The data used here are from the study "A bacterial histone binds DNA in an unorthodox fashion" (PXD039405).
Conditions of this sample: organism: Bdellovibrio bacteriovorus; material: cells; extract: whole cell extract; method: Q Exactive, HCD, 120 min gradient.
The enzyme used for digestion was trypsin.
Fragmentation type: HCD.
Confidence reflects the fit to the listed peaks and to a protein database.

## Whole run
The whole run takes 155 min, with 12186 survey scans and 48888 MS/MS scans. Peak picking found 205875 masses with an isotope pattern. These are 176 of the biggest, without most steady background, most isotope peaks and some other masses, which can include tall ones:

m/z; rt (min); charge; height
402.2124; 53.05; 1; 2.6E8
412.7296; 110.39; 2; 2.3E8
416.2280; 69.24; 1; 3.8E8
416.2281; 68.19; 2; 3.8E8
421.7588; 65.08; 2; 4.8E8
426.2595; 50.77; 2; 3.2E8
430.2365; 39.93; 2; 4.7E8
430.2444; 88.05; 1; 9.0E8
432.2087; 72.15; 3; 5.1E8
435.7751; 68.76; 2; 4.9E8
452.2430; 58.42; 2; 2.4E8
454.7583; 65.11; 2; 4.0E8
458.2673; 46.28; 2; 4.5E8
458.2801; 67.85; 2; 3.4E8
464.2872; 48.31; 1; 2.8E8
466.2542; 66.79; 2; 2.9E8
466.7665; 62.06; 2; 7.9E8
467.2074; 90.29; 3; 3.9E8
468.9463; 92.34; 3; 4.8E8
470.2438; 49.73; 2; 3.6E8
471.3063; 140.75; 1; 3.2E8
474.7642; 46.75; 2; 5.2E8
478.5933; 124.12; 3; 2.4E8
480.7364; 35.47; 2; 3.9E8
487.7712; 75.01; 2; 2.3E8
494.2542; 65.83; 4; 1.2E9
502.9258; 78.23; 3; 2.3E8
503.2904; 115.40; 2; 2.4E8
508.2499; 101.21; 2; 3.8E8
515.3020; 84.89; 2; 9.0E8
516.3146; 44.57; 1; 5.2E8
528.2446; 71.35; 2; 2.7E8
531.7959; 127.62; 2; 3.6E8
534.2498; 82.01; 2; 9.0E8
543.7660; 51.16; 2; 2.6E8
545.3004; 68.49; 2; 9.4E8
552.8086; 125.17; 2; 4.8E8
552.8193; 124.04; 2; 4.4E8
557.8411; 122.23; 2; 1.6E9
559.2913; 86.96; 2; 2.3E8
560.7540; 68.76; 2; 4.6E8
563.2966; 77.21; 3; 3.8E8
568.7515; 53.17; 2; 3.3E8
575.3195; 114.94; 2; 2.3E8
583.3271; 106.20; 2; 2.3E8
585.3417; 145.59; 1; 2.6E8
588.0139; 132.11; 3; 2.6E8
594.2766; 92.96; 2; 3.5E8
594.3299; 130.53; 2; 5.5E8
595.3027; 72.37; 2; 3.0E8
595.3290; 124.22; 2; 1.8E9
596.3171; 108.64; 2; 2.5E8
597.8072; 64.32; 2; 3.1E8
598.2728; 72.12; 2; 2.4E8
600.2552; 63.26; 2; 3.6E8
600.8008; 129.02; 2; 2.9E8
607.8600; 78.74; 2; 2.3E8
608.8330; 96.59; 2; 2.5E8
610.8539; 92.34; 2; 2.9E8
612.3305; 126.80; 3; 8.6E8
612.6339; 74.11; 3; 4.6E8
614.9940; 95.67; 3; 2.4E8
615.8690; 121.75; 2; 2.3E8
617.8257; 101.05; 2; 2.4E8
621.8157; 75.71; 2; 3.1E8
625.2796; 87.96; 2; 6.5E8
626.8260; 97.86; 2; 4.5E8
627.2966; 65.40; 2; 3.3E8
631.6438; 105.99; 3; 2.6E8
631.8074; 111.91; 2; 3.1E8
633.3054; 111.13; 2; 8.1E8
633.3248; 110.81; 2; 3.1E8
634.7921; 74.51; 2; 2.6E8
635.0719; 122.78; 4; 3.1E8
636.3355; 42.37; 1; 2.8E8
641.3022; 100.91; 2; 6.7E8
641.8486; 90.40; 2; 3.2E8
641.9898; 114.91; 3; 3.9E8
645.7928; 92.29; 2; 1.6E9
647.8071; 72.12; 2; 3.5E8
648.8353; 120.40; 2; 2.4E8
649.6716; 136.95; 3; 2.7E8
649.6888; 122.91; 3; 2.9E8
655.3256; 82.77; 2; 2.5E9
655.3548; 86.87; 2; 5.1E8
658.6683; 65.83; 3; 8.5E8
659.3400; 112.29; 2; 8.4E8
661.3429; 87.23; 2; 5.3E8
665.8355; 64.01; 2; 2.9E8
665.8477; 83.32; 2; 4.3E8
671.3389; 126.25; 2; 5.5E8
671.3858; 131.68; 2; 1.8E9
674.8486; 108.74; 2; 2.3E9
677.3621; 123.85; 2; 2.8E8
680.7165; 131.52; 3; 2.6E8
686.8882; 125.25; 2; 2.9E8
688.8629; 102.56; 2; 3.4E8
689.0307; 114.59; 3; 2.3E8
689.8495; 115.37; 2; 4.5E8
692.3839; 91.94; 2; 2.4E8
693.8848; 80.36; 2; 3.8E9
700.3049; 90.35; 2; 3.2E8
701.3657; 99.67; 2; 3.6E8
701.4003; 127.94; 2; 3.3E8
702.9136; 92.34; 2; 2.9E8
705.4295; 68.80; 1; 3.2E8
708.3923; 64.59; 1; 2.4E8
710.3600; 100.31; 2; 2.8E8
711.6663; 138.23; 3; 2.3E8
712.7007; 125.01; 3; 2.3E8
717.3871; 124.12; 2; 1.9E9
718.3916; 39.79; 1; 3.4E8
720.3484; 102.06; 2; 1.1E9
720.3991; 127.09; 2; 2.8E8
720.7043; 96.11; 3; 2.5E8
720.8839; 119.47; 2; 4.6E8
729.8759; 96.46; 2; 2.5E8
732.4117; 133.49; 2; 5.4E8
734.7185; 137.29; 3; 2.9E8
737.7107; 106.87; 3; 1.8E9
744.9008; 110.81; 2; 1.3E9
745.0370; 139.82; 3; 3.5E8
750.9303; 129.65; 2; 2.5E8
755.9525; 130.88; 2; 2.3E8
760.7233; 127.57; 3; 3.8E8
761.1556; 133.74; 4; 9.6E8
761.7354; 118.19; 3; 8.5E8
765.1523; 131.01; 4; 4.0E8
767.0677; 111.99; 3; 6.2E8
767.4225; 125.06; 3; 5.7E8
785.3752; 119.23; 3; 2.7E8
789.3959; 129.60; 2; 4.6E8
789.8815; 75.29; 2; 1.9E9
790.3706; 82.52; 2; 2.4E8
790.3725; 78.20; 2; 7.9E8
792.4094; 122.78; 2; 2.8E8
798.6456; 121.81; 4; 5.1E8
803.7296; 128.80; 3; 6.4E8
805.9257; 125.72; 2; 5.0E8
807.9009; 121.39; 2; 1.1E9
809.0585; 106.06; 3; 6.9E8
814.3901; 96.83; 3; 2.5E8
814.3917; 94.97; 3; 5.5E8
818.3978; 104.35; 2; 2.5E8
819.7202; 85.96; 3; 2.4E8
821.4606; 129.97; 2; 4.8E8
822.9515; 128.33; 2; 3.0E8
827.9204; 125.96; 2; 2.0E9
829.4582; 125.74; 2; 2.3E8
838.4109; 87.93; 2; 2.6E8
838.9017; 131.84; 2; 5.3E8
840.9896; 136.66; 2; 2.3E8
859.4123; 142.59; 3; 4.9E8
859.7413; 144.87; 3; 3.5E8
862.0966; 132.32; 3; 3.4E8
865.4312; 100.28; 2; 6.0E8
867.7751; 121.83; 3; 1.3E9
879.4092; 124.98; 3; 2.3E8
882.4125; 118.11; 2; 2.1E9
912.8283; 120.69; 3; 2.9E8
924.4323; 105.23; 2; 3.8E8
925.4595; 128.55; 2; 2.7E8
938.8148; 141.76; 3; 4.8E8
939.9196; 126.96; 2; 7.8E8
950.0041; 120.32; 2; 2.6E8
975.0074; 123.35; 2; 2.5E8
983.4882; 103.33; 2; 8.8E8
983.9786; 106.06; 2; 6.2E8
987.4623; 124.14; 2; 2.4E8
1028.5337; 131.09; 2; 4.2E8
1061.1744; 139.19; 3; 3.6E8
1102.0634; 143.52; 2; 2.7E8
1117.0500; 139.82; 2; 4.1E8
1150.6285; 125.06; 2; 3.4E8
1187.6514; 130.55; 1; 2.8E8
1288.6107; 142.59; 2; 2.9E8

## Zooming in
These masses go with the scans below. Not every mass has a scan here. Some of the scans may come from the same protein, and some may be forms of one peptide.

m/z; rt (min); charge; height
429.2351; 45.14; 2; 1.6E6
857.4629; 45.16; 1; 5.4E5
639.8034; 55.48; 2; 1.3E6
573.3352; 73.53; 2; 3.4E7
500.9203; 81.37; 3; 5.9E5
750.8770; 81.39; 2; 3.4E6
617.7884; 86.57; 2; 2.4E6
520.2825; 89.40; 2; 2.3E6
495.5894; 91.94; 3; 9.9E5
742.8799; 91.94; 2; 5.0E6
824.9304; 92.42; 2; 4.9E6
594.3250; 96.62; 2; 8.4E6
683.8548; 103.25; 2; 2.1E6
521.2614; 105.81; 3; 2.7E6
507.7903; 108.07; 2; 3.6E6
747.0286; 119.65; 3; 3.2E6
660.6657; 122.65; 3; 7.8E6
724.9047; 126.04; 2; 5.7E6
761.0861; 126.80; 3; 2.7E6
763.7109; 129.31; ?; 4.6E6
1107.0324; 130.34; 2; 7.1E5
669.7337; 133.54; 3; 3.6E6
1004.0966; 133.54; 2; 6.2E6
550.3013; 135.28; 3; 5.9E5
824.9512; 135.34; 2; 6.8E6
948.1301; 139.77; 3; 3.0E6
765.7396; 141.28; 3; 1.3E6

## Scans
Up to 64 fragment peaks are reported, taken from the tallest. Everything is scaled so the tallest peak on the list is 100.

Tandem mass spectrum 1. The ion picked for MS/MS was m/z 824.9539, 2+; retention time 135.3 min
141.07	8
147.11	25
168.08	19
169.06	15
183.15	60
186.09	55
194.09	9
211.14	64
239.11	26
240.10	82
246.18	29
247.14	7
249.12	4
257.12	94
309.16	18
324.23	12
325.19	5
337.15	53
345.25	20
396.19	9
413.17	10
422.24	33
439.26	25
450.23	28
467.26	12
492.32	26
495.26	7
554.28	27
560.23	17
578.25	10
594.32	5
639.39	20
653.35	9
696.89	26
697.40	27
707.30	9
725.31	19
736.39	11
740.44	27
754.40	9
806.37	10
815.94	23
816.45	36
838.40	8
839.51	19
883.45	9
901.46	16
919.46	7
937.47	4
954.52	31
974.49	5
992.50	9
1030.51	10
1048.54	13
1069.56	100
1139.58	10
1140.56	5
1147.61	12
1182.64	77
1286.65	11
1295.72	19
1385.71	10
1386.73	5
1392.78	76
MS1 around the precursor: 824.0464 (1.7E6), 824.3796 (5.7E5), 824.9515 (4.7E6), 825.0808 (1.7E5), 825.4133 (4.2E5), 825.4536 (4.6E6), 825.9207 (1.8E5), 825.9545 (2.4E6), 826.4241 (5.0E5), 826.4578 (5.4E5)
Marked peaks: 1069.56 -> y9+; 257.12 -> b3+; 240.10 -> b3-NH3+; 1182.64 -> y10+; 1392.78 -> y12+; 211.14 -> PL internal; 183.15 -> PL-CO internal; 186.09 -> b2+; 337.15 -> b4-NH3+; 816.45 -> precursor-H2O++ iso1; 954.52 -> y8+; 246.18 -> y2+; 450.23 -> b5-NH3+; 554.28 -> PLIDD internal; 697.40 -> y12++ iso1; 740.44 -> y6+; 239.11 -> b3-H2O+; 492.32 -> y4+; 696.89 -> y12++; 147.11 -> y1+; 439.26 -> PLID internal; 815.94 -> precursor-H2O++; 345.25 -> y3+; 639.39 -> y5+; 1295.72 -> y11+; 168.08 -> b2-H2O+; 839.51 -> y7+; 169.06 -> b2-NH3+; 324.23 -> PLI internal; 467.26 -> b5+; 1286.65 -> b12-H2O+; 1139.58 -> b11-H2O+; 1385.71 -> b13-H2O+; 653.35 -> PLIDDV internal; 992.50 -> b10-H2O+; 396.19 -> TFF internal; 247.14 -> FV internal; 495.26 -> VTFF internal; 1140.56 -> b11-NH3+; 249.12 -> TF internal
Leading candidate: QGAPLIDDVTFFVVK [very strong, 99%]
From: Sigma factor sigB regulation protein rsbU (rsbU, Q6MKI6)

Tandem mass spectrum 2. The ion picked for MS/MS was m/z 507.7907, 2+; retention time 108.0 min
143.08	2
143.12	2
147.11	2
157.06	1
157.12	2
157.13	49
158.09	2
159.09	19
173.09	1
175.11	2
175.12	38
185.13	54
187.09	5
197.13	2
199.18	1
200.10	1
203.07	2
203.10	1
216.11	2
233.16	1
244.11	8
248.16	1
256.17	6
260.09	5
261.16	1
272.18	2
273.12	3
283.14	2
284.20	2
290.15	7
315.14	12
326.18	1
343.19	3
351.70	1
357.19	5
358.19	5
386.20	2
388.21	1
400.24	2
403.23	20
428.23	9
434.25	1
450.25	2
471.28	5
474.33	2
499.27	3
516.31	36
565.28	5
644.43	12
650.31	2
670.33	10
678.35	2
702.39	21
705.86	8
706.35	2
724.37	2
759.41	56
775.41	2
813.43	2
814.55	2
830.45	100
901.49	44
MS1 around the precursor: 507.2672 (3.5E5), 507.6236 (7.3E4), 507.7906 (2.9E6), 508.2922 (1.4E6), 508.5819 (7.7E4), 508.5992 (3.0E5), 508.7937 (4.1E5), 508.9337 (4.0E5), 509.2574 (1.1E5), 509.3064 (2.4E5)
Marked peaks: 830.45 -> y7+; 759.41 -> y6+; 185.13 -> b2+; 157.13 -> a2+; 901.49 -> y8+; 175.12 -> y1+; 516.31 -> y4+; 702.39 -> y5+; 403.23 -> y3+; 159.09 -> immonium W; 315.14 -> AGW internal; 428.23 -> AGWL internal; 244.11 -> GW internal; 290.15 -> y2+; 256.17 -> b3+; 357.19 -> GWL internal; 273.12 -> y2-NH3+; 343.19 -> y5-NH3++; 216.11 -> GW-CO internal; 813.43 -> y7-NH3+; 386.20 -> y3-NH3+; 143.08 -> AA internal; 158.09 -> y1-NH3+; 200.10 -> AAG internal; 351.70 -> y5++
Leading candidate: LAAGWLIDR [very strong, 99%]
From: UDP-N-acetylenolpyruvoylglucosamine reductase (murB, P61433)

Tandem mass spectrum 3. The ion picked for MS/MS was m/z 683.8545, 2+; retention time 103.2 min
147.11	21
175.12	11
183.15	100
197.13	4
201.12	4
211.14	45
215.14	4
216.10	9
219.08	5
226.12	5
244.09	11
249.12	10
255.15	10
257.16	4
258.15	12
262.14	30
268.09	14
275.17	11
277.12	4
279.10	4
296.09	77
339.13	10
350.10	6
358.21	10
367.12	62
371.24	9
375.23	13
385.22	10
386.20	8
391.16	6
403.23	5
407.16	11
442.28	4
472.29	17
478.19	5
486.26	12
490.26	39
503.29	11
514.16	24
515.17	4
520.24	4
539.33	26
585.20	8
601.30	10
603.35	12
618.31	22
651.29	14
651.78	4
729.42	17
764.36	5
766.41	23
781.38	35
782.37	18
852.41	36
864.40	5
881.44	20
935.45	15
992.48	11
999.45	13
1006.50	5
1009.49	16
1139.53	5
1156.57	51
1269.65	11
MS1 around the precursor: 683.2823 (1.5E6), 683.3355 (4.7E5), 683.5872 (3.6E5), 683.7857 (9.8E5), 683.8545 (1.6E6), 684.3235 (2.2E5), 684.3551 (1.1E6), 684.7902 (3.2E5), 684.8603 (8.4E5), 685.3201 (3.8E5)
Marked peaks: 183.15 -> a2+; 1156.57 -> y9+; 211.14 -> b2+; 490.26 -> y4+; 766.41 -> y6+; 147.11 -> y1+; 881.44 -> y7+; 1009.49 -> y8+; 603.35 -> y5+; 258.15 -> y2-NH3+; 275.17 -> y2+; 992.48 -> y8-NH3+; 407.16 -> QDY internal; 244.09 -> QD internal; 1269.65 -> y10+; 358.21 -> b3+; 385.22 -> y3-H2O+; 601.30 -> b5+; 216.10 -> SQ internal; 386.20 -> y3-NH3+; 391.16 -> FQD internal; 1139.53 -> y9-NH3+; 403.23 -> y3+; 764.36 -> b6+; 201.12 -> LS internal; 279.10 -> DY internal; 520.24 -> QDYL internal; 257.16 -> y2-H2O+
Leading candidate: PIFQDYLSQQK [very strong, 99%]
From: Sigma factor sigB regulation protein rsbU (rsbU, Q6MKI6)

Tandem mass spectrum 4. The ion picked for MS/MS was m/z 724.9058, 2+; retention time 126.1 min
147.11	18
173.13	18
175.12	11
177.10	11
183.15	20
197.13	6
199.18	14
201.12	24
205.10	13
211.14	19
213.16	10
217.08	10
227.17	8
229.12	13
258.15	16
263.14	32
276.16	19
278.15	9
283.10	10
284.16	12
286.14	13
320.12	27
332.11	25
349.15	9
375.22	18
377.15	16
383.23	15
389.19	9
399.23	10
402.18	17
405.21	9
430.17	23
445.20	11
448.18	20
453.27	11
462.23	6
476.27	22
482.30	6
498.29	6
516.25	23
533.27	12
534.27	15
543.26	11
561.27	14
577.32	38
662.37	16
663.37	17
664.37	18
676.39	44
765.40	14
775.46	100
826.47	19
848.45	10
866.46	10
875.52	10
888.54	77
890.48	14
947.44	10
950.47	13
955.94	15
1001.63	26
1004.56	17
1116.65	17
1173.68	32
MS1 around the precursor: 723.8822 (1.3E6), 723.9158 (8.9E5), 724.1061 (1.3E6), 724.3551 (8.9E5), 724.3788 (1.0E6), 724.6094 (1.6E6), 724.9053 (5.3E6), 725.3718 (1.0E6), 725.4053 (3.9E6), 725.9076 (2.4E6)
Marked peaks: 775.46 -> y7+; 888.54 -> y8+; 676.39 -> y6+; 577.32 -> y5+; 1173.68 -> y11+; 320.12 -> FGD internal; 1001.63 -> y9+; 201.12 -> VT internal; 430.17 -> b5-H2O+; 476.27 -> y4+; 448.18 -> b5+; 276.16 -> y2+; 147.11 -> y1+; 375.22 -> y3+; 173.13 -> VT-CO internal; 1116.65 -> y10+; 258.15 -> y2-H2O+; 377.15 -> GFGD internal; 561.27 -> b6+; 199.18 -> LI-CO internal; 205.10 -> GF internal; 229.12 -> DL internal; 286.14 -> GDL internal; 533.27 -> a6+; 177.10 -> GF-CO internal; 543.26 -> b6-H2O+; 399.23 -> GDLI internal; 213.16 -> IV internal; 227.17 -> LI internal
Leading candidate: AGFGDLIVVTTVEK [very strong, 99%]
From: Sigma factor sigB regulation protein rsbU (rsbU, Q6MKI6)

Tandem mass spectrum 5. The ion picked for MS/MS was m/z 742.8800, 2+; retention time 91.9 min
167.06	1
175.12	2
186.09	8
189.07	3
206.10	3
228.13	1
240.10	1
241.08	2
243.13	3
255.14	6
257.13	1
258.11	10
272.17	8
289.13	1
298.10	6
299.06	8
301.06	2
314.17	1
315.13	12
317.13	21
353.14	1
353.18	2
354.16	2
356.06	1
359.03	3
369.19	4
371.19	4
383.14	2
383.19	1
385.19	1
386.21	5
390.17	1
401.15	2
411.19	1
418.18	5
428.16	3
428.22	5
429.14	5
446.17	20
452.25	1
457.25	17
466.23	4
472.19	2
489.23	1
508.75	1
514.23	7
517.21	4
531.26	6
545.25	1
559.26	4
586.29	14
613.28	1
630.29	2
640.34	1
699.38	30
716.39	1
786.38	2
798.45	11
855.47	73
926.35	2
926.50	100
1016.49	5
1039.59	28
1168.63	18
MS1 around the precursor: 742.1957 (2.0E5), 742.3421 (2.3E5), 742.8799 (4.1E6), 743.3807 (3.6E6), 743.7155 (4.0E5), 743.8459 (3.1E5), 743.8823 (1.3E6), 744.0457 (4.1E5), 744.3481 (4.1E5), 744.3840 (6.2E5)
Marked peaks: 926.50 -> y9+; 855.47 -> y8+; 699.38 -> y6+; 1039.59 -> y10+; 317.13 -> b3+; 446.17 -> b4+; 1168.63 -> y11+; 457.25 -> y4+; 586.29 -> y5+; 315.13 -> GQE internal; 798.45 -> y7+; 258.11 -> QE internal; 186.09 -> GQ internal; 272.17 -> y2+; 255.14 -> y2-NH3+; 531.26 -> a5+; 418.18 -> a4+; 429.14 -> b4-NH3+; 386.21 -> y3+; 428.22 -> GQEI internal; 371.19 -> QEI internal; 559.26 -> b5+; 369.19 -> y3-NH3+; 189.07 -> b2+; 243.13 -> EI internal; 428.16 -> b4-H2O+; 353.18 -> QEI-H2O internal; 175.12 -> y1+; 630.29 -> b6+; 786.38 -> b8+; 289.13 -> a3+; 228.13 -> AGV internal; 240.10 -> QE-H2O internal; 314.17 -> EIA internal; 640.34 -> y12-NH3++
Leading candidate: MGQEIAGVIEANPR [very strong, 99%]
From: 4-hydroxy-tetrahydrodipicolinate reductase (dapB, Q6MRM8)

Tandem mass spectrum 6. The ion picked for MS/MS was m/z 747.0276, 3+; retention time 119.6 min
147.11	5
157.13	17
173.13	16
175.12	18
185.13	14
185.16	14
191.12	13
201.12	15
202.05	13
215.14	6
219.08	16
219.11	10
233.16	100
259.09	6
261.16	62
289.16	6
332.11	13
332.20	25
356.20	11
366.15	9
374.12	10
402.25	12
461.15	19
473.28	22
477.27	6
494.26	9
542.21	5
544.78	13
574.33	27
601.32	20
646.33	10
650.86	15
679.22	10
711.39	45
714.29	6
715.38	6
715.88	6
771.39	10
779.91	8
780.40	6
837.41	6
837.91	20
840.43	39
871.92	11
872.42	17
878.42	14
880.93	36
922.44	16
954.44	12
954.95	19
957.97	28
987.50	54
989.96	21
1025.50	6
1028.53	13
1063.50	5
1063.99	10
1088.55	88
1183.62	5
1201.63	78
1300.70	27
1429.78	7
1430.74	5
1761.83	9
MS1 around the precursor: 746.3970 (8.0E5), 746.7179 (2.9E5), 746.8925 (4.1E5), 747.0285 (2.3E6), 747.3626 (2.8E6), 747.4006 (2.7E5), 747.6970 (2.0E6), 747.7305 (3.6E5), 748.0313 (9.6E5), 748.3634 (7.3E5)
Marked peaks: 233.16 -> a2+; 1088.55 -> y9+; 1201.63 -> y10+; 261.16 -> b2+; 987.50 -> y8+; 711.39 -> y6+; 840.43 -> y7+; 880.93 -> y15++; 957.97 -> y17-CH4SO++; 574.33 -> y5+; 1300.70 -> y11+; 332.20 -> b3+; 473.28 -> y4+; 989.96 -> y17++; 601.32 -> y10++; 461.15 -> SDEE internal; 954.95 -> y16++ iso1; 175.12 -> y1+; 157.13 -> AL-CO internal; 872.42 -> y15-NH3++; 219.08 -> AM(+15.99) internal; 922.44 -> y16-CH4SO++; 650.86 -> y11++; 185.13 -> AL internal; 191.12 -> FA-CO internal; 544.78 -> y9++; 332.11 -> SDE internal; 954.44 -> y16++; 402.25 -> y3+; 356.20 -> y6++; 871.92 -> y15-H2O++; 219.11 -> FA internal; 374.12 -> DEE internal; 494.26 -> y8++; 366.15 -> FAM(+15.99) internal; 837.41 -> y14++; 289.16 -> y2+; 215.14 -> LT internal; 259.09 -> EE internal; 1183.62 -> y10-H2O+; 1063.50 -> y18++
Leading candidate: IFAM(+15.99)SDEEVLTFEHTALNR [very strong, 99%]
From: 4-hydroxy-tetrahydrodipicolinate reductase (dapB, Q6MRM8)

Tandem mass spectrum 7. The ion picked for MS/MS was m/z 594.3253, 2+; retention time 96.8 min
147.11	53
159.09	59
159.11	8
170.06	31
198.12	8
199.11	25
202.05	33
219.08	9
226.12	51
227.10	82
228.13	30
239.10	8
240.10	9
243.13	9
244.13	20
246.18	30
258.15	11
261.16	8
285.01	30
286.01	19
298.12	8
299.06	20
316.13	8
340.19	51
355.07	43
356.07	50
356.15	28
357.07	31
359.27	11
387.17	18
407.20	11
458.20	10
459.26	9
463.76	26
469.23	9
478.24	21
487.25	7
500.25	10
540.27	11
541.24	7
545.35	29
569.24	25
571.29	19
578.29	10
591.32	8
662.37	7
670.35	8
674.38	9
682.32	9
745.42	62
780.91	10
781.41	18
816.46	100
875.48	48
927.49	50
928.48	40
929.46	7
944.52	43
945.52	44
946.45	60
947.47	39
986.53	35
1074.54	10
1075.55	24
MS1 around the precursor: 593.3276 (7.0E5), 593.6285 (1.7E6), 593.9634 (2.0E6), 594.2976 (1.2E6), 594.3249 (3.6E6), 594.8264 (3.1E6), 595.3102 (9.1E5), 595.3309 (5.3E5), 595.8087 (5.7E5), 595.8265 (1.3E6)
Marked peaks: 816.46 -> y7+; 745.42 -> y6+; 159.09 -> immonium W; 147.11 -> y1+; 226.12 -> b3-H2O+; 927.49 -> y8-NH3+; 945.52 -> y8+ iso1; 944.52 -> y8+; 246.18 -> y2+; 545.35 -> y4+; 463.76 -> y8-H2O++; 244.13 -> b3+; 387.17 -> AEW internal; 359.27 -> y3+; 458.20 -> AAEW internal; 500.25 -> AEWL internal; 674.38 -> y5+
Leading candidate: GSVQAAEWLVK [very strong, 99%]
From: 4-hydroxy-tetrahydrodipicolinate reductase (dapB, Q6MRM8)

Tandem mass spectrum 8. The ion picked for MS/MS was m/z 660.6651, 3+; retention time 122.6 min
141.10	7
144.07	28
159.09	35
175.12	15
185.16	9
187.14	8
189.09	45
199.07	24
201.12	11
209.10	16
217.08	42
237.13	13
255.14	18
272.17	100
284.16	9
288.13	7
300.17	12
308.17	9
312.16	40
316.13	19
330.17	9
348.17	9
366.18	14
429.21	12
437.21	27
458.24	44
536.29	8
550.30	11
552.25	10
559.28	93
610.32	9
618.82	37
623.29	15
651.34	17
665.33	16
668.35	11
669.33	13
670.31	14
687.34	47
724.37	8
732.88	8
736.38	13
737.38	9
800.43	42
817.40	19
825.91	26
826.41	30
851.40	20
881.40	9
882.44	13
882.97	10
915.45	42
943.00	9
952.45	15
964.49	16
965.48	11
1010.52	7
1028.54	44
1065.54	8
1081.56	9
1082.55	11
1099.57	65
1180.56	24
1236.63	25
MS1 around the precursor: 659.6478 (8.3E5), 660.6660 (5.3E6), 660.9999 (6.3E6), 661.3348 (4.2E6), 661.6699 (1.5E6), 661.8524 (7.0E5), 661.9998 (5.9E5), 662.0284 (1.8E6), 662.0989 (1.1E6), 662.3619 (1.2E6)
Marked peaks: 272.17 -> y2+; 559.28 -> y5+; 1099.57 -> y10+; 687.34 -> y6+; 189.09 -> a2+; 458.24 -> y4+; 1028.54 -> y9+; 915.45 -> y8+; 217.08 -> b2+; 800.43 -> y7+; 312.16 -> b3-H2O+; 618.82 -> y11++; 159.09 -> immonium W; 826.41 -> y14++ iso1; 437.21 -> EVHA internal; 825.91 -> y14++; 1236.63 -> y11+; 199.07 -> b2-H2O+; 1180.56 -> b10+; 316.13 -> WE internal; 817.40 -> y14-NH3++; 255.14 -> y2-NH3+; 209.10 -> HA internal; 175.12 -> y1+; 952.45 -> b8+; 670.31 -> y6-NH3+; 366.18 -> EVH internal; 237.13 -> VH internal; 669.33 -> y6-H2O+; 300.17 -> LW internal; 429.21 -> LWE internal; 1082.55 -> y10-NH3+; 668.35 -> y12++; 552.25 -> WEVH internal; 348.17 -> EVH-H2O internal; 330.17 -> b3+; 308.17 -> VHA internal; 1081.56 -> y10-H2O+; 724.37 -> y13-NH3++; 732.88 -> y13++; 1065.54 -> b9+; 1010.52 -> y9-H2O+; 288.13 -> WE-CO internal
Leading candidate: DTLWEVHALDLQTGEPR [very strong, 99%]
From: UDP-N-acetylenolpyruvoylglucosamine reductase (murB, P61433)

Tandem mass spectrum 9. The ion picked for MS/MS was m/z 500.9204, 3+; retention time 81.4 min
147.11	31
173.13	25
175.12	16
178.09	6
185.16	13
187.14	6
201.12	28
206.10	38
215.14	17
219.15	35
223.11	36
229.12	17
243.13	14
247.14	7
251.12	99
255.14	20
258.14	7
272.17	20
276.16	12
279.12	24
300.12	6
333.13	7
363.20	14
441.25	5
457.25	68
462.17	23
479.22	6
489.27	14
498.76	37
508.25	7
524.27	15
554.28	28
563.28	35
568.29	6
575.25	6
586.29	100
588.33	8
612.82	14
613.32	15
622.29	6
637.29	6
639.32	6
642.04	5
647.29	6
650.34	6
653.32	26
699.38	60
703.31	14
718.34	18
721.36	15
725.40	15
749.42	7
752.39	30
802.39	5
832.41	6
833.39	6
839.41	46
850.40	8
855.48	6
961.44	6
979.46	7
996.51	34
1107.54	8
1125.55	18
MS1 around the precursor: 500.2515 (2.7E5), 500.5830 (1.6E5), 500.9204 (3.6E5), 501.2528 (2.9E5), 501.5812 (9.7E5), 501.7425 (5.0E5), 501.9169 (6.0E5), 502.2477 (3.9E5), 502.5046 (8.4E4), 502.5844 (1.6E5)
Relative to scan 5, the neutral mass is about 15.99 Da heavier. Recurring here: that scan's y1+, y2+, y4+, y5+, y6+ and y8+. Shifted by that mass: scan 5's b3+ to 333.13, b4+ to 462.17, b5+ to 575.25, b8+ to 802.39.
Marked peaks: 586.29 -> y5+; 457.25 -> y4+; 699.38 -> y6+; 462.17 -> b4+; 255.14 -> y2-NH3+; 272.17 -> y2+; 175.12 -> y1+; 703.31 -> b7+; 333.13 -> b3+; 568.29 -> y5-H2O+; 855.48 -> y8+; 575.25 -> b5+; 802.39 -> b8+
Leading candidate: M(+15.99)GQEIAGVIEANPR [very strong, 99%]
From: 4-hydroxy-tetrahydrodipicolinate reductase (dapB, Q6MRM8)

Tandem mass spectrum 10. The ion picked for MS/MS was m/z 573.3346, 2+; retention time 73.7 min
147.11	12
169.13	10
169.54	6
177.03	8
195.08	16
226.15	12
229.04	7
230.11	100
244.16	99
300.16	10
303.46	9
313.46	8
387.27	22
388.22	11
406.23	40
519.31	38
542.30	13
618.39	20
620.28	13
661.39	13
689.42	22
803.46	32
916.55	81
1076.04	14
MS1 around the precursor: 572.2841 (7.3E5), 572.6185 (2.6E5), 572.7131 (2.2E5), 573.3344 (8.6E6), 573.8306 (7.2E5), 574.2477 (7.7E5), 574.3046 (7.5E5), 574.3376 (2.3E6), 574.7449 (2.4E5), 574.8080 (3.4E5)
Marked peaks: 230.11 -> b2+; 916.55 -> y9+; 406.23 -> y4+; 519.31 -> y5+; 803.46 -> y8+; 689.42 -> y7+; 618.39 -> y6+; 147.11 -> y1+; 388.22 -> y4-H2O+
Leading candidate: TQLNAVLGTTK [strong, 90%]
From: Sigma factor sigB regulation protein rsbU (rsbU, Q6MKI6)

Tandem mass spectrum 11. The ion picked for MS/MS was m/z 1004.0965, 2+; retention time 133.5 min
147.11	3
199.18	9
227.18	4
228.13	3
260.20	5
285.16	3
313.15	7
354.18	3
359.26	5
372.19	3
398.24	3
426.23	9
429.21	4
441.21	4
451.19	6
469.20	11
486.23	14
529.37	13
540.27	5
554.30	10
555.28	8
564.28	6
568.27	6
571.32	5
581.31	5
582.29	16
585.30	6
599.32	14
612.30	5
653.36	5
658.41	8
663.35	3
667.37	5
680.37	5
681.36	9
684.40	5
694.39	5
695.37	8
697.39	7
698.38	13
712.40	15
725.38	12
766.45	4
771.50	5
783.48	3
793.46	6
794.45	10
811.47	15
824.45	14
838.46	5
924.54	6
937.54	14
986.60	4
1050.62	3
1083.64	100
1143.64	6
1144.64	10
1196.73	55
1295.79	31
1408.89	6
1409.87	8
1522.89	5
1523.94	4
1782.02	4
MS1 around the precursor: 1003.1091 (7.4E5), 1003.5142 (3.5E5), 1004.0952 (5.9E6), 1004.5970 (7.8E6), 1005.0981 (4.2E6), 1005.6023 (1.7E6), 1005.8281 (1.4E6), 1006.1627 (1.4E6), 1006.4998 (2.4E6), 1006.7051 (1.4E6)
Marked peaks: 1083.64 -> y10+; 1196.73 -> y11+; 1295.79 -> y12+; 582.29 -> b7-NH3+; 712.40 -> b8+; 811.47 -> b9+; 599.32 -> b7+; 529.37 -> y5+; 794.45 -> b9-NH3+; 199.18 -> a2+; 426.23 -> LPSQ internal; 555.28 -> PSQIE internal; 695.37 -> b8-NH3+; 658.41 -> y6+; 313.15 -> PSQ internal; 1408.89 -> y13+; 924.54 -> b10+; 793.46 -> b9-H2O+; 771.50 -> y7+; 581.31 -> b7-H2O+; 612.30 -> PSQIEG internal; 694.39 -> b8-H2O+; 571.32 -> a7+; 260.20 -> y2+; 684.40 -> a8+; 359.26 -> y3+; 986.60 -> y9+; 227.18 -> b2+; 228.13 -> NL internal; 285.16 -> LGGG internal; 147.11 -> y1+; 783.48 -> a9+; 372.19 -> GSNL internal; 398.24 -> b5+
Leading candidate: ILGGGSNLVLPSQIEGLVLK [very strong, 99%]
From: UDP-N-acetylenolpyruvoylglucosamine reductase (murB, P61433)

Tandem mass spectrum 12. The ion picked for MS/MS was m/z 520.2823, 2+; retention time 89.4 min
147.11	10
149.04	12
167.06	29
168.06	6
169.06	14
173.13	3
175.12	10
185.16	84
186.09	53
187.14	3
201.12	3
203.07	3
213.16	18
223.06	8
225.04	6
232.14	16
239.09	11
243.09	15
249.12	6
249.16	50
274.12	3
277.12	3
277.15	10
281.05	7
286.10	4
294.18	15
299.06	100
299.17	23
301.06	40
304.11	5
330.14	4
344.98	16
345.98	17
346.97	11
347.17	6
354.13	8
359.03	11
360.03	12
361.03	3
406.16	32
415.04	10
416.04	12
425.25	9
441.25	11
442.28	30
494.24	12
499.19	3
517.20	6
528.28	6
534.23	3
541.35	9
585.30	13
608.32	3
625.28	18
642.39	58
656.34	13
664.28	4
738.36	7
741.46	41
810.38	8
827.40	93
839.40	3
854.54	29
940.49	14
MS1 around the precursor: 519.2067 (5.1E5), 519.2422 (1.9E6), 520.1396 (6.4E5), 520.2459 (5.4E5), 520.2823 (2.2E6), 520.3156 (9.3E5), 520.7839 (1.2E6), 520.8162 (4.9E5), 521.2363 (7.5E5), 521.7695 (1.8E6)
Marked peaks: 827.40 -> y8+; 185.16 -> a2+; 213.16 -> b2+; 294.18 -> y2+; 940.49 -> y9+; 585.30 -> y5+; 656.34 -> y6+; 441.25 -> y3+; 277.15 -> y2-NH3+; 147.11 -> y1+; 810.38 -> y8-NH3+; 528.28 -> y4+; 330.14 -> NAGS internal
Leading candidate: VIGNAGSFFK [very strong, 99%]
From: UDP-N-acetylenolpyruvoylglucosamine reductase (murB, P61433)

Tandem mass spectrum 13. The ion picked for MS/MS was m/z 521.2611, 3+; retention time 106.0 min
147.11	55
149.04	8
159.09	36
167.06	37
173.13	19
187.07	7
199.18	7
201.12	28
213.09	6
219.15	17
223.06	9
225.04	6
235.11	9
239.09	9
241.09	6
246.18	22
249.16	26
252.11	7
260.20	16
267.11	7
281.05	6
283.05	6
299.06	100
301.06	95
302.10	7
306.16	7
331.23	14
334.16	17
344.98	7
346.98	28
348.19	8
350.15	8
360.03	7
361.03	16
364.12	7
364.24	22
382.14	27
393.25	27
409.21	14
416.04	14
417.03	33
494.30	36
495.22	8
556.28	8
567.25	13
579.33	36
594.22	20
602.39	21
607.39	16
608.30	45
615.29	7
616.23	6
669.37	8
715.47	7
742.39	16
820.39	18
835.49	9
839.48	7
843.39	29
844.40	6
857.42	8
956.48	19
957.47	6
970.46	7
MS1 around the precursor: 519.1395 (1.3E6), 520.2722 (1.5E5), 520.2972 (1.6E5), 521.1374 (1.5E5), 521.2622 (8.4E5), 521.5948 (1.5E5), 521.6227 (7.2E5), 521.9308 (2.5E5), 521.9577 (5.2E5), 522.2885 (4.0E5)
Marked peaks: 147.11 -> y1+; 608.30 -> b5+; 159.09 -> immonium W; 579.33 -> y4+; 382.14 -> HED internal; 393.25 -> y3+; 246.18 -> y2+; 364.24 -> b3+; 820.39 -> b7+; 742.39 -> y5+; 857.42 -> y6+; 495.22 -> IHED internal; 199.18 -> a2+; 364.12 -> HED-H2O internal
Leading candidate: LIHEDPDYWFVK [very strong, 99%]
From: UDP-N-acetylenolpyruvoylglucosamine reductase (murB, P61433)
Looks chimeric with: YINHSIDLIYAIK, charge 3, m/z 521.62; its peaks: 260.20 -> y2+; 331.23 -> y3+; 494.30 -> y4+; 607.39 -> y5+; 615.29 -> b5+; 956.48 -> b8+

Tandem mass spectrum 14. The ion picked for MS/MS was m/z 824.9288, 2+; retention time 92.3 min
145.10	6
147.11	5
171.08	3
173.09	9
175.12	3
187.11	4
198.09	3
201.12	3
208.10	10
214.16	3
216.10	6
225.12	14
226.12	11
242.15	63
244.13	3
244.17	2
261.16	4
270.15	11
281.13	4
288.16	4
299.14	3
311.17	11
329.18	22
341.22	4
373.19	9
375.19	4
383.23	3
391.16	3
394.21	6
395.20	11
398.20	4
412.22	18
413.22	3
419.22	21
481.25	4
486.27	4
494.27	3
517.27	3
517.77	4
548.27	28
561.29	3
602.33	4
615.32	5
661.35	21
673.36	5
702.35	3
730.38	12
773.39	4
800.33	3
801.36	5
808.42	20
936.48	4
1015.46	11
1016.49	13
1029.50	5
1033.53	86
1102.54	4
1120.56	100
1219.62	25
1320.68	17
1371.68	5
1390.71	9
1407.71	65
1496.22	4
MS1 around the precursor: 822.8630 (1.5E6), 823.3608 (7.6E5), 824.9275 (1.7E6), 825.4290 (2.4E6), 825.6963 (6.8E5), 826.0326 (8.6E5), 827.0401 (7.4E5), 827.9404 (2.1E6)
Marked peaks: 1120.56 -> y10+; 1033.53 -> y9+; 1407.71 -> y13+; 242.15 -> b2+; 548.27 -> y5+; 1219.62 -> y11+; 329.18 -> b3+; 419.22 -> y4+; 661.35 -> y6+; 808.42 -> y7+; 412.22 -> b4-H2O+; 1320.68 -> y12+; 225.12 -> b2-NH3+; 311.17 -> b3-H2O+; 226.12 -> PQ internal; 270.15 -> STV-H2O internal; 373.19 -> PQF internal; 216.10 -> QS internal; 147.11 -> y1+; 1371.68 -> b13-NH3+; 615.32 -> PQFLE internal; 375.19 -> STVS internal; 486.27 -> PQFL internal; 1102.54 -> y10-H2O+; 261.16 -> y2+; 187.11 -> VS internal; 936.48 -> y8+; 288.16 -> STV internal; 517.77 -> y9++ iso1; 201.12 -> TV internal; 517.27 -> y9++; 244.13 -> y2-NH3+; 198.09 -> QS-H2O internal; 214.16 -> a2+
Leading candidate: LQSTVSPQFLEGTNK [very strong, 99%]
From: Sigma factor sigB regulation protein rsbU (rsbU, Q6MKI6)

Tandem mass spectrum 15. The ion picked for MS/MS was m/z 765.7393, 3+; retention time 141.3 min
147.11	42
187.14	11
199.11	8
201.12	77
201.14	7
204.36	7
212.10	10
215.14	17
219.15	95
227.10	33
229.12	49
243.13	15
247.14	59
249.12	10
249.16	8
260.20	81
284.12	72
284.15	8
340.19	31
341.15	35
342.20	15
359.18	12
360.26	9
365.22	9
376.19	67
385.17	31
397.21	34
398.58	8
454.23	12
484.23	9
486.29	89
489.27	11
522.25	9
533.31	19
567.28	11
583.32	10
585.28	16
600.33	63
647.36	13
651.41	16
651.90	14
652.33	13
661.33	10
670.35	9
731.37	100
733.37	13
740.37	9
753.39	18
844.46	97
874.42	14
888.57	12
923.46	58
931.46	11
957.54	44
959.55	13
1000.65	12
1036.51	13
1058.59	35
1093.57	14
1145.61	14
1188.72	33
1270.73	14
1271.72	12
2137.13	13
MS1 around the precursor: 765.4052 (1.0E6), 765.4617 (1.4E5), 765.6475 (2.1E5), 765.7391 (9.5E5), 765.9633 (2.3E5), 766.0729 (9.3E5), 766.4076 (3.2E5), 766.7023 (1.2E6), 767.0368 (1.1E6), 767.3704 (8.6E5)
Marked peaks: 731.37 -> y6+; 844.46 -> y7+; 219.15 -> a2+; 486.29 -> y4+; 260.20 -> y2+; 201.12 -> LS internal; 284.12 -> PAD internal; 376.19 -> b3+; 600.33 -> y5+; 247.14 -> b2+; 229.12 -> VE internal; 957.54 -> y8+; 147.11 -> y1+; 1058.59 -> y9+; 341.15 -> NPE internal; 397.21 -> PADL internal; 227.10 -> PE internal; 385.17 -> TPAD internal; 340.19 -> PEL internal; 215.14 -> TL internal; 243.13 -> EL internal; 342.20 -> VEL internal; 652.33 -> b5+; 359.18 -> LMN internal; 454.23 -> NPEL internal; 187.14 -> TL-CO internal; 489.27 -> b4+; 212.10 -> NP internal; 484.23 -> PADLS internal; 199.11 -> TP internal
Leading candidate: FVELYTPADLSTLLMNPELK at M+1 [very strong, 99%]
From: UDP-N-acetylenolpyruvoylglucosamine reductase (murB, P61433)

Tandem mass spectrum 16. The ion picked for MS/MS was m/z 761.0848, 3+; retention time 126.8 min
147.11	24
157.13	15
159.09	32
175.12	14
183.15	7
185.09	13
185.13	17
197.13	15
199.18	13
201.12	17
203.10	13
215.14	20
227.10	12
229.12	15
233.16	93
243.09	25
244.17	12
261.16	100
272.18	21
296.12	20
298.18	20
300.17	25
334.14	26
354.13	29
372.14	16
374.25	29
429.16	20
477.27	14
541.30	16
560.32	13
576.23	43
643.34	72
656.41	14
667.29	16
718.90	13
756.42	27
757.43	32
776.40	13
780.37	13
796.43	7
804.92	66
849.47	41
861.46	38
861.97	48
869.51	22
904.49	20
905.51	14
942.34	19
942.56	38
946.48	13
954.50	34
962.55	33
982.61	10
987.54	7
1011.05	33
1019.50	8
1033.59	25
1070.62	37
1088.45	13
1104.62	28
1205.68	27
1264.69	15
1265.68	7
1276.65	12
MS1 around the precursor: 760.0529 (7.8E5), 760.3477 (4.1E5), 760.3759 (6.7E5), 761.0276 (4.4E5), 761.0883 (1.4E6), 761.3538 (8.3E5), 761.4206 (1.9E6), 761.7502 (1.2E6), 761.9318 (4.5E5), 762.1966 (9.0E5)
Marked peaks: 261.16 -> b2+; 233.16 -> a2+; 804.92 -> y18++; 861.97 -> y19++ iso1; 861.46 -> y19++; 942.56 -> y10+; 1070.62 -> y12+; 954.50 -> y20++; 1011.05 -> y21++; 159.09 -> immonium W; 374.25 -> b3+; 300.17 -> LW internal; 147.11 -> y1+; 272.18 -> LW-CO internal; 215.14 -> IT internal; 185.13 -> AL internal; 201.12 -> y2-NH3+; 1264.69 -> y14+; 157.13 -> AL-CO internal; 197.13 -> IT-H2O internal; 477.27 -> y5+; 718.90 -> y16++; 560.32 -> b4+; 776.40 -> y17++
Leading candidate: IFLWIGDATGHGAPAALITSAAK [very strong, 99%]
From: Sigma factor sigB regulation protein rsbU (rsbU, Q6MKI6)

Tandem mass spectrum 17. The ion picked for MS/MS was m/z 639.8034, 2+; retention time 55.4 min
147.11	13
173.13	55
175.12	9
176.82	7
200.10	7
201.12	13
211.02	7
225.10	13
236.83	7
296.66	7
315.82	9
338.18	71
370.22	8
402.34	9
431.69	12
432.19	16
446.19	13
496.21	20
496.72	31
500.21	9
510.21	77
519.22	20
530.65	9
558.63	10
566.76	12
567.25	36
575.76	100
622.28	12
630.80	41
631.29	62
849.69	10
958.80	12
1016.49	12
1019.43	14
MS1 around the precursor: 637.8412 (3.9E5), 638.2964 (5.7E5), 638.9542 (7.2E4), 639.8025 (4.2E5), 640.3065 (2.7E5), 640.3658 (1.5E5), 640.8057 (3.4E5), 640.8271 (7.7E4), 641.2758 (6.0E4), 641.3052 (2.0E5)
Marked peaks: -
Leading candidate: none found

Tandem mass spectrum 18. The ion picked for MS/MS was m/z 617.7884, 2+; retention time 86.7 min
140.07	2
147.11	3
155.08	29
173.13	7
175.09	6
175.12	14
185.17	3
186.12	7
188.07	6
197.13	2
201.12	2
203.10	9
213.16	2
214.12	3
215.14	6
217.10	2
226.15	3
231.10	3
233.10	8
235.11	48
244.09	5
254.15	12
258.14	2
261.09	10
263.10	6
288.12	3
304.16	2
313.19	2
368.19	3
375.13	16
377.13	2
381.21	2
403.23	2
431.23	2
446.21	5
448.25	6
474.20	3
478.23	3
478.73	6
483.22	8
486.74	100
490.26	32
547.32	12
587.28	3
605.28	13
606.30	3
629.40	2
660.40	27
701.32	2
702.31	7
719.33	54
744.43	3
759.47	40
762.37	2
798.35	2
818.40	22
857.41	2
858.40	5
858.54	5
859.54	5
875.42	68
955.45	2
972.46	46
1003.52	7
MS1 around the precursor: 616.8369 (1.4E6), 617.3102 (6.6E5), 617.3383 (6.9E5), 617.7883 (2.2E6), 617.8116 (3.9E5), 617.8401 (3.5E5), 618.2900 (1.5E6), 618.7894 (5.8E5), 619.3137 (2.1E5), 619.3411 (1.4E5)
Marked peaks: 486.74 -> y9++; 875.42 -> y8+; 719.33 -> y6+; 235.11 -> a2+; 490.26 -> y4+; 155.08 -> PG internal; 818.40 -> y7+; 175.12 -> y1+; 605.28 -> y5+; 254.15 -> PGV internal; 483.22 -> PGVND internal; 186.12 -> VN-CO internal; 702.31 -> y6-NH3+; 263.10 -> b2+; 858.40 -> y8-NH3+; 478.23 -> y9-NH3++; 368.19 -> PGVN internal; 214.12 -> VN internal; 587.28 -> y5-H2O+; 403.23 -> y3+; 955.45 -> y9-NH3+; 304.16 -> y2+; 701.32 -> y6-H2O+; 857.41 -> y8-H2O+
Leading candidate: DFPGVNDSVER [very strong, 99%]
From: Sigma factor sigB regulation protein rsbU (rsbU, Q6MKI6)
Looks chimeric with: MENVVIVSSVR, charge 2, m/z 616.84; its peaks: 261.09 -> b2+; 375.13 -> b3+; 448.25 -> y4+; 474.20 -> b4+; 547.32 -> y5+; 660.40 -> y6+; 759.47 -> y7+; 858.54 -> y8+

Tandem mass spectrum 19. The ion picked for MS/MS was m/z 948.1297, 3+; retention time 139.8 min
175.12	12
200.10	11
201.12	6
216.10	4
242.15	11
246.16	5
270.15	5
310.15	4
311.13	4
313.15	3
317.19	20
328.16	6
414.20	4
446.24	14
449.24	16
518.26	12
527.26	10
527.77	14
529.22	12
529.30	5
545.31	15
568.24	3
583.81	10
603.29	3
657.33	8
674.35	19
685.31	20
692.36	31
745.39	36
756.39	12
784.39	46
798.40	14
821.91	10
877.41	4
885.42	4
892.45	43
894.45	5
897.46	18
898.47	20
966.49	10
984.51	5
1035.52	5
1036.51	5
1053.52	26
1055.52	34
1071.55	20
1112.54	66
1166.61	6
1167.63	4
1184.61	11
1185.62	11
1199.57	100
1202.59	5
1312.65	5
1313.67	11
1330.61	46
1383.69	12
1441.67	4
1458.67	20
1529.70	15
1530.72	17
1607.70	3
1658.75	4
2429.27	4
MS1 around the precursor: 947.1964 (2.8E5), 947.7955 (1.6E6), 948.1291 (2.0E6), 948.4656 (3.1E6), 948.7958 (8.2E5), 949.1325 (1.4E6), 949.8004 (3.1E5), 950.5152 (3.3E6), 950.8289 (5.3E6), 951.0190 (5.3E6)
Marked peaks: 1199.57 -> y11+; 1112.54 -> y10+; 1330.61 -> y12+; 784.39 -> b8+; 892.45 -> y8+; 745.39 -> y7+; 1055.52 -> y9+; 1053.52 -> b11-H2O+; 317.19 -> y3+; 898.47 -> b9+ iso1; 1071.55 -> b11+; 685.31 -> b7+; 1458.67 -> y13+; 674.35 -> y6+; 897.46 -> b9+; 545.31 -> y5+; 1529.70 -> y14+; 446.24 -> y4+; 1383.69 -> b14+; 756.39 -> a8+; 529.22 -> PSQTD internal; 175.12 -> y1+; 1185.62 -> b12+ iso1; 200.10 -> QA internal; 242.15 -> LQ internal; 1184.61 -> b12+; 966.49 -> b10-H2O+; 657.33 -> y6-NH3+; 328.16 -> QAQ internal; 201.12 -> LS internal; 1166.61 -> b12-H2O+; 984.51 -> b10+; 246.16 -> y2+; 216.10 -> SQ internal; 414.20 -> PSQT internal; 877.41 -> y16-NH3++; 313.15 -> PSQ internal
Leading candidate: VPSQTDGVLSSLQAQMSGYFAEVEAAR at M+1 [very strong, 98%]
From: Sigma factor sigB regulation protein rsbU (rsbU, Q6MKI6)

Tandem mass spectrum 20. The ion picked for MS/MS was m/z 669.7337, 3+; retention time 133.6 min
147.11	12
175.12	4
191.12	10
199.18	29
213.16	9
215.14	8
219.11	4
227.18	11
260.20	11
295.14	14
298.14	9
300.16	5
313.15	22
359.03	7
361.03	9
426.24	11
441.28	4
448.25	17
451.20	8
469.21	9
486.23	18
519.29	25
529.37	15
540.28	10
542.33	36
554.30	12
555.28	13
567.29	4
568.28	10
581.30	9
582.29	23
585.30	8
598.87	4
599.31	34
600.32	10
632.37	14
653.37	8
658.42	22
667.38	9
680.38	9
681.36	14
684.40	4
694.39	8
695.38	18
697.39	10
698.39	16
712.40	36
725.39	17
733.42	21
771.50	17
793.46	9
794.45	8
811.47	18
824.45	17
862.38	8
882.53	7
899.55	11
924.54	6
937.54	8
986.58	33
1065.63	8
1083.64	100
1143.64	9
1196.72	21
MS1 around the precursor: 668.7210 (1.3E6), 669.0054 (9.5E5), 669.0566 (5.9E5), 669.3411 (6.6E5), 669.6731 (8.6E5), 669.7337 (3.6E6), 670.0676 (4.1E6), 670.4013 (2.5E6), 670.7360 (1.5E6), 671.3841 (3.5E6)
Same neutral mass as scan 11, in a different charge state and at about the same time. Shared peaks include scan 11's y1+, y2+, y5+, y6+, y7+, y9+, y10+ and y11+.
Marked peaks: 1083.64 -> y10+; 712.40 -> b8+; 542.33 -> y10++; 599.31 -> b7+; 986.58 -> y9+; 199.18 -> a2+; 582.29 -> b7-NH3+; 658.42 -> y6+; 313.15 -> PSQ internal; 1196.72 -> y11+; 695.38 -> b8-NH3+; 811.47 -> b9+; 771.50 -> y7+; 529.37 -> y5+; 295.14 -> PSQ-H2O internal; 555.28 -> PSQIE internal; 147.11 -> y1+; 260.20 -> y2+; 227.18 -> b2+; 426.24 -> LPSQ internal; 899.55 -> y8+; 793.46 -> b9-H2O+; 213.16 -> LV internal; 581.30 -> b7-H2O+; 694.39 -> b8-H2O+; 794.45 -> b9-NH3+; 1065.63 -> y10-H2O+; 882.53 -> y8-NH3+; 924.54 -> b10+; 300.16 -> IEG internal; 684.40 -> a8+; 598.87 -> y11++; 441.28 -> y8-H2O++
Leading candidate: ILGGGSNLVLPSQIEGLVLK [very strong, 99%]
From: UDP-N-acetylenolpyruvoylglucosamine reductase (murB, P61433)
Looks chimeric with: AFEDWNVPEALTIATTAR, charge 3, m/z 669.01; its peaks: 175.12 -> y1+; 219.11 -> b2+; 448.25 -> y4+; 519.29 -> y5+; 632.37 -> y6+; 733.42 -> y7+; 862.38 -> b7+; 1143.64 -> y11+

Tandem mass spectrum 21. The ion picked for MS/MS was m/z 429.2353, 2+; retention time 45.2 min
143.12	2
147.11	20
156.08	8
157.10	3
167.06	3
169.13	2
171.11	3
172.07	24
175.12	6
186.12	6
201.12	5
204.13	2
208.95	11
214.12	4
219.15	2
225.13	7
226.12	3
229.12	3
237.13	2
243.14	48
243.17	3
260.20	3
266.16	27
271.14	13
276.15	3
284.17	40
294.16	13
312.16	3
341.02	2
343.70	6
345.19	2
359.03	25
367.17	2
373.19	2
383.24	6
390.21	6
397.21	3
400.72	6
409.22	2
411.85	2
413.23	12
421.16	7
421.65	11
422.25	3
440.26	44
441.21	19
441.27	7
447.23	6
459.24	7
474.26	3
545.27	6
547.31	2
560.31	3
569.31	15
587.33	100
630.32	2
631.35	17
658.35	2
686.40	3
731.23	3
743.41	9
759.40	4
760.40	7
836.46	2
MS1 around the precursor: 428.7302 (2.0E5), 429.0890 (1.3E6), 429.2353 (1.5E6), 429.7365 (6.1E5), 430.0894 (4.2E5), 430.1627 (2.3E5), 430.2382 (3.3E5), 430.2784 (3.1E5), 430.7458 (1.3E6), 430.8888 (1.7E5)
Marked peaks: 587.33 -> y5+; 243.14 -> a4+; 440.26 -> y4+; 284.17 -> y2+; 266.16 -> y2-H2O+; 172.07 -> b3+; 147.11 -> y1+; 294.16 -> y5++; 271.14 -> b4+; 743.41 -> y7+; 383.24 -> y3+; 343.70 -> y6++; 400.72 -> y8++; 214.12 -> GGV internal; 686.40 -> y6+; 157.10 -> GV internal; 422.25 -> y4-H2O+; 237.13 -> VH internal
Leading candidate: GGGVFGVHK [very strong, 99%]
From: 4-hydroxy-tetrahydrodipicolinate reductase (dapB, Q6MRM8)

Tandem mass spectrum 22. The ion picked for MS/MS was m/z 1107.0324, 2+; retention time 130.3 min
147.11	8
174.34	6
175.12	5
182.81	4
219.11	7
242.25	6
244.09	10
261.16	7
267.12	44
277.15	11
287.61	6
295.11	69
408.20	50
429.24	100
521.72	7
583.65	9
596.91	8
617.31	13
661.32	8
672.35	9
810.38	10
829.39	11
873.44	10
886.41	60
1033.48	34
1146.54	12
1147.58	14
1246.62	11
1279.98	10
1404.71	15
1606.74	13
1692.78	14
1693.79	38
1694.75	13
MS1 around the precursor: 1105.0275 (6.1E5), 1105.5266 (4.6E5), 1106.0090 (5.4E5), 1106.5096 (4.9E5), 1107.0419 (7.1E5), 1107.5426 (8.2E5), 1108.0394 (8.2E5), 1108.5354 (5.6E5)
Marked peaks: 429.24 -> y4+; 295.11 -> b2+; 886.41 -> y9+; 408.20 -> b3+; 267.12 -> a2+; 1033.48 -> y10+; 1692.78 -> y17+; 617.31 -> y6+; 277.15 -> YL internal; 829.39 -> y8+; 147.11 -> y1+; 261.16 -> LF internal
Leading candidate: MYLISSDGTVLFGPDGMPGQK [very strong, 99%]
From: Sigma factor sigB regulation protein rsbU (rsbU, Q6MKI6)

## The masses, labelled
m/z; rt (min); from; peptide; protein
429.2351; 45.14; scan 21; GGGVFGVHK; dapB
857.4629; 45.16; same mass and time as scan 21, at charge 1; GGGVFGVHK; dapB
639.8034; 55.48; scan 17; unknown; -
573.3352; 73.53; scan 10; TQLNAVLGTTK; rsbU
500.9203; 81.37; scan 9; M(+15.99)GQEIAGVIEANPR; dapB
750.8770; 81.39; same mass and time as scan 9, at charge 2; M(+15.99)GQEIAGVIEANPR; dapB
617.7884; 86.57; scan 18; DFPGVNDSVER; rsbU
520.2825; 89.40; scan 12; VIGNAGSFFK; murB
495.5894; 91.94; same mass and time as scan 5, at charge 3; MGQEIAGVIEANPR; dapB
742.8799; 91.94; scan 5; MGQEIAGVIEANPR; dapB
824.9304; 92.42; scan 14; LQSTVSPQFLEGTNK; rsbU
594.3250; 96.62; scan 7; GSVQAAEWLVK; dapB
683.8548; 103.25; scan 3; PIFQDYLSQQK; rsbU
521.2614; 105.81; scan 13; LIHEDPDYWFVK; murB
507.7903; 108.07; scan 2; LAAGWLIDR; murB
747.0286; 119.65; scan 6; IFAM(+15.99)SDEEVLTFEHTALNR; dapB
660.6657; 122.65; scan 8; DTLWEVHALDLQTGEPR; murB
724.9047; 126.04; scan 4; AGFGDLIVVTTVEK; rsbU
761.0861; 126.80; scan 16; IFLWIGDATGHGAPAALITSAAK; rsbU
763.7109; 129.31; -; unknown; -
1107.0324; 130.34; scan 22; MYLISSDGTVLFGPDGMPGQK; rsbU
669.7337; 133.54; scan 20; ILGGGSNLVLPSQIEGLVLK; murB
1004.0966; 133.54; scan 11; ILGGGSNLVLPSQIEGLVLK; murB
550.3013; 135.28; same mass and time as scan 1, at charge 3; QGAPLIDDVTFFVVK; rsbU
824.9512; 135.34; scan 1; QGAPLIDDVTFFVVK; rsbU
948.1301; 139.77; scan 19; VPSQTDGVLSSLQAQMSGYFAEVEAAR at M+1; rsbU
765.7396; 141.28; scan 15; FVELYTPADLSTLLMNPELK at M+1; murB

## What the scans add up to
- Scans 1, 3, 4, 10, 14, 16, 18, 19 and 22: 9 peptides of Sigma factor sigB regulation protein rsbU (rsbU, Q6MKI6). These scans cover residues 60-81, 119-145, 195-230, 254-267, 412-434, 573-583 and 593-607 of its 612 residues.
- Scans 2, 8, 11, 12, 13, 15 and 20: 6 peptides of UDP-N-acetylenolpyruvoylglucosamine reductase (murB, P61433). These scans cover residues 24-43, 49-68, 76-87, 136-152, 231-240 and 270-278 of its 336 residues.
- Scans 5, 6, 7, 9 and 21: 4 peptides of 4-hydroxy-tetrahydrodipicolinate reductase (dapB, Q6MRM8). These scans cover residues 15-28, 168-195 and 201-211 of its 229 residues.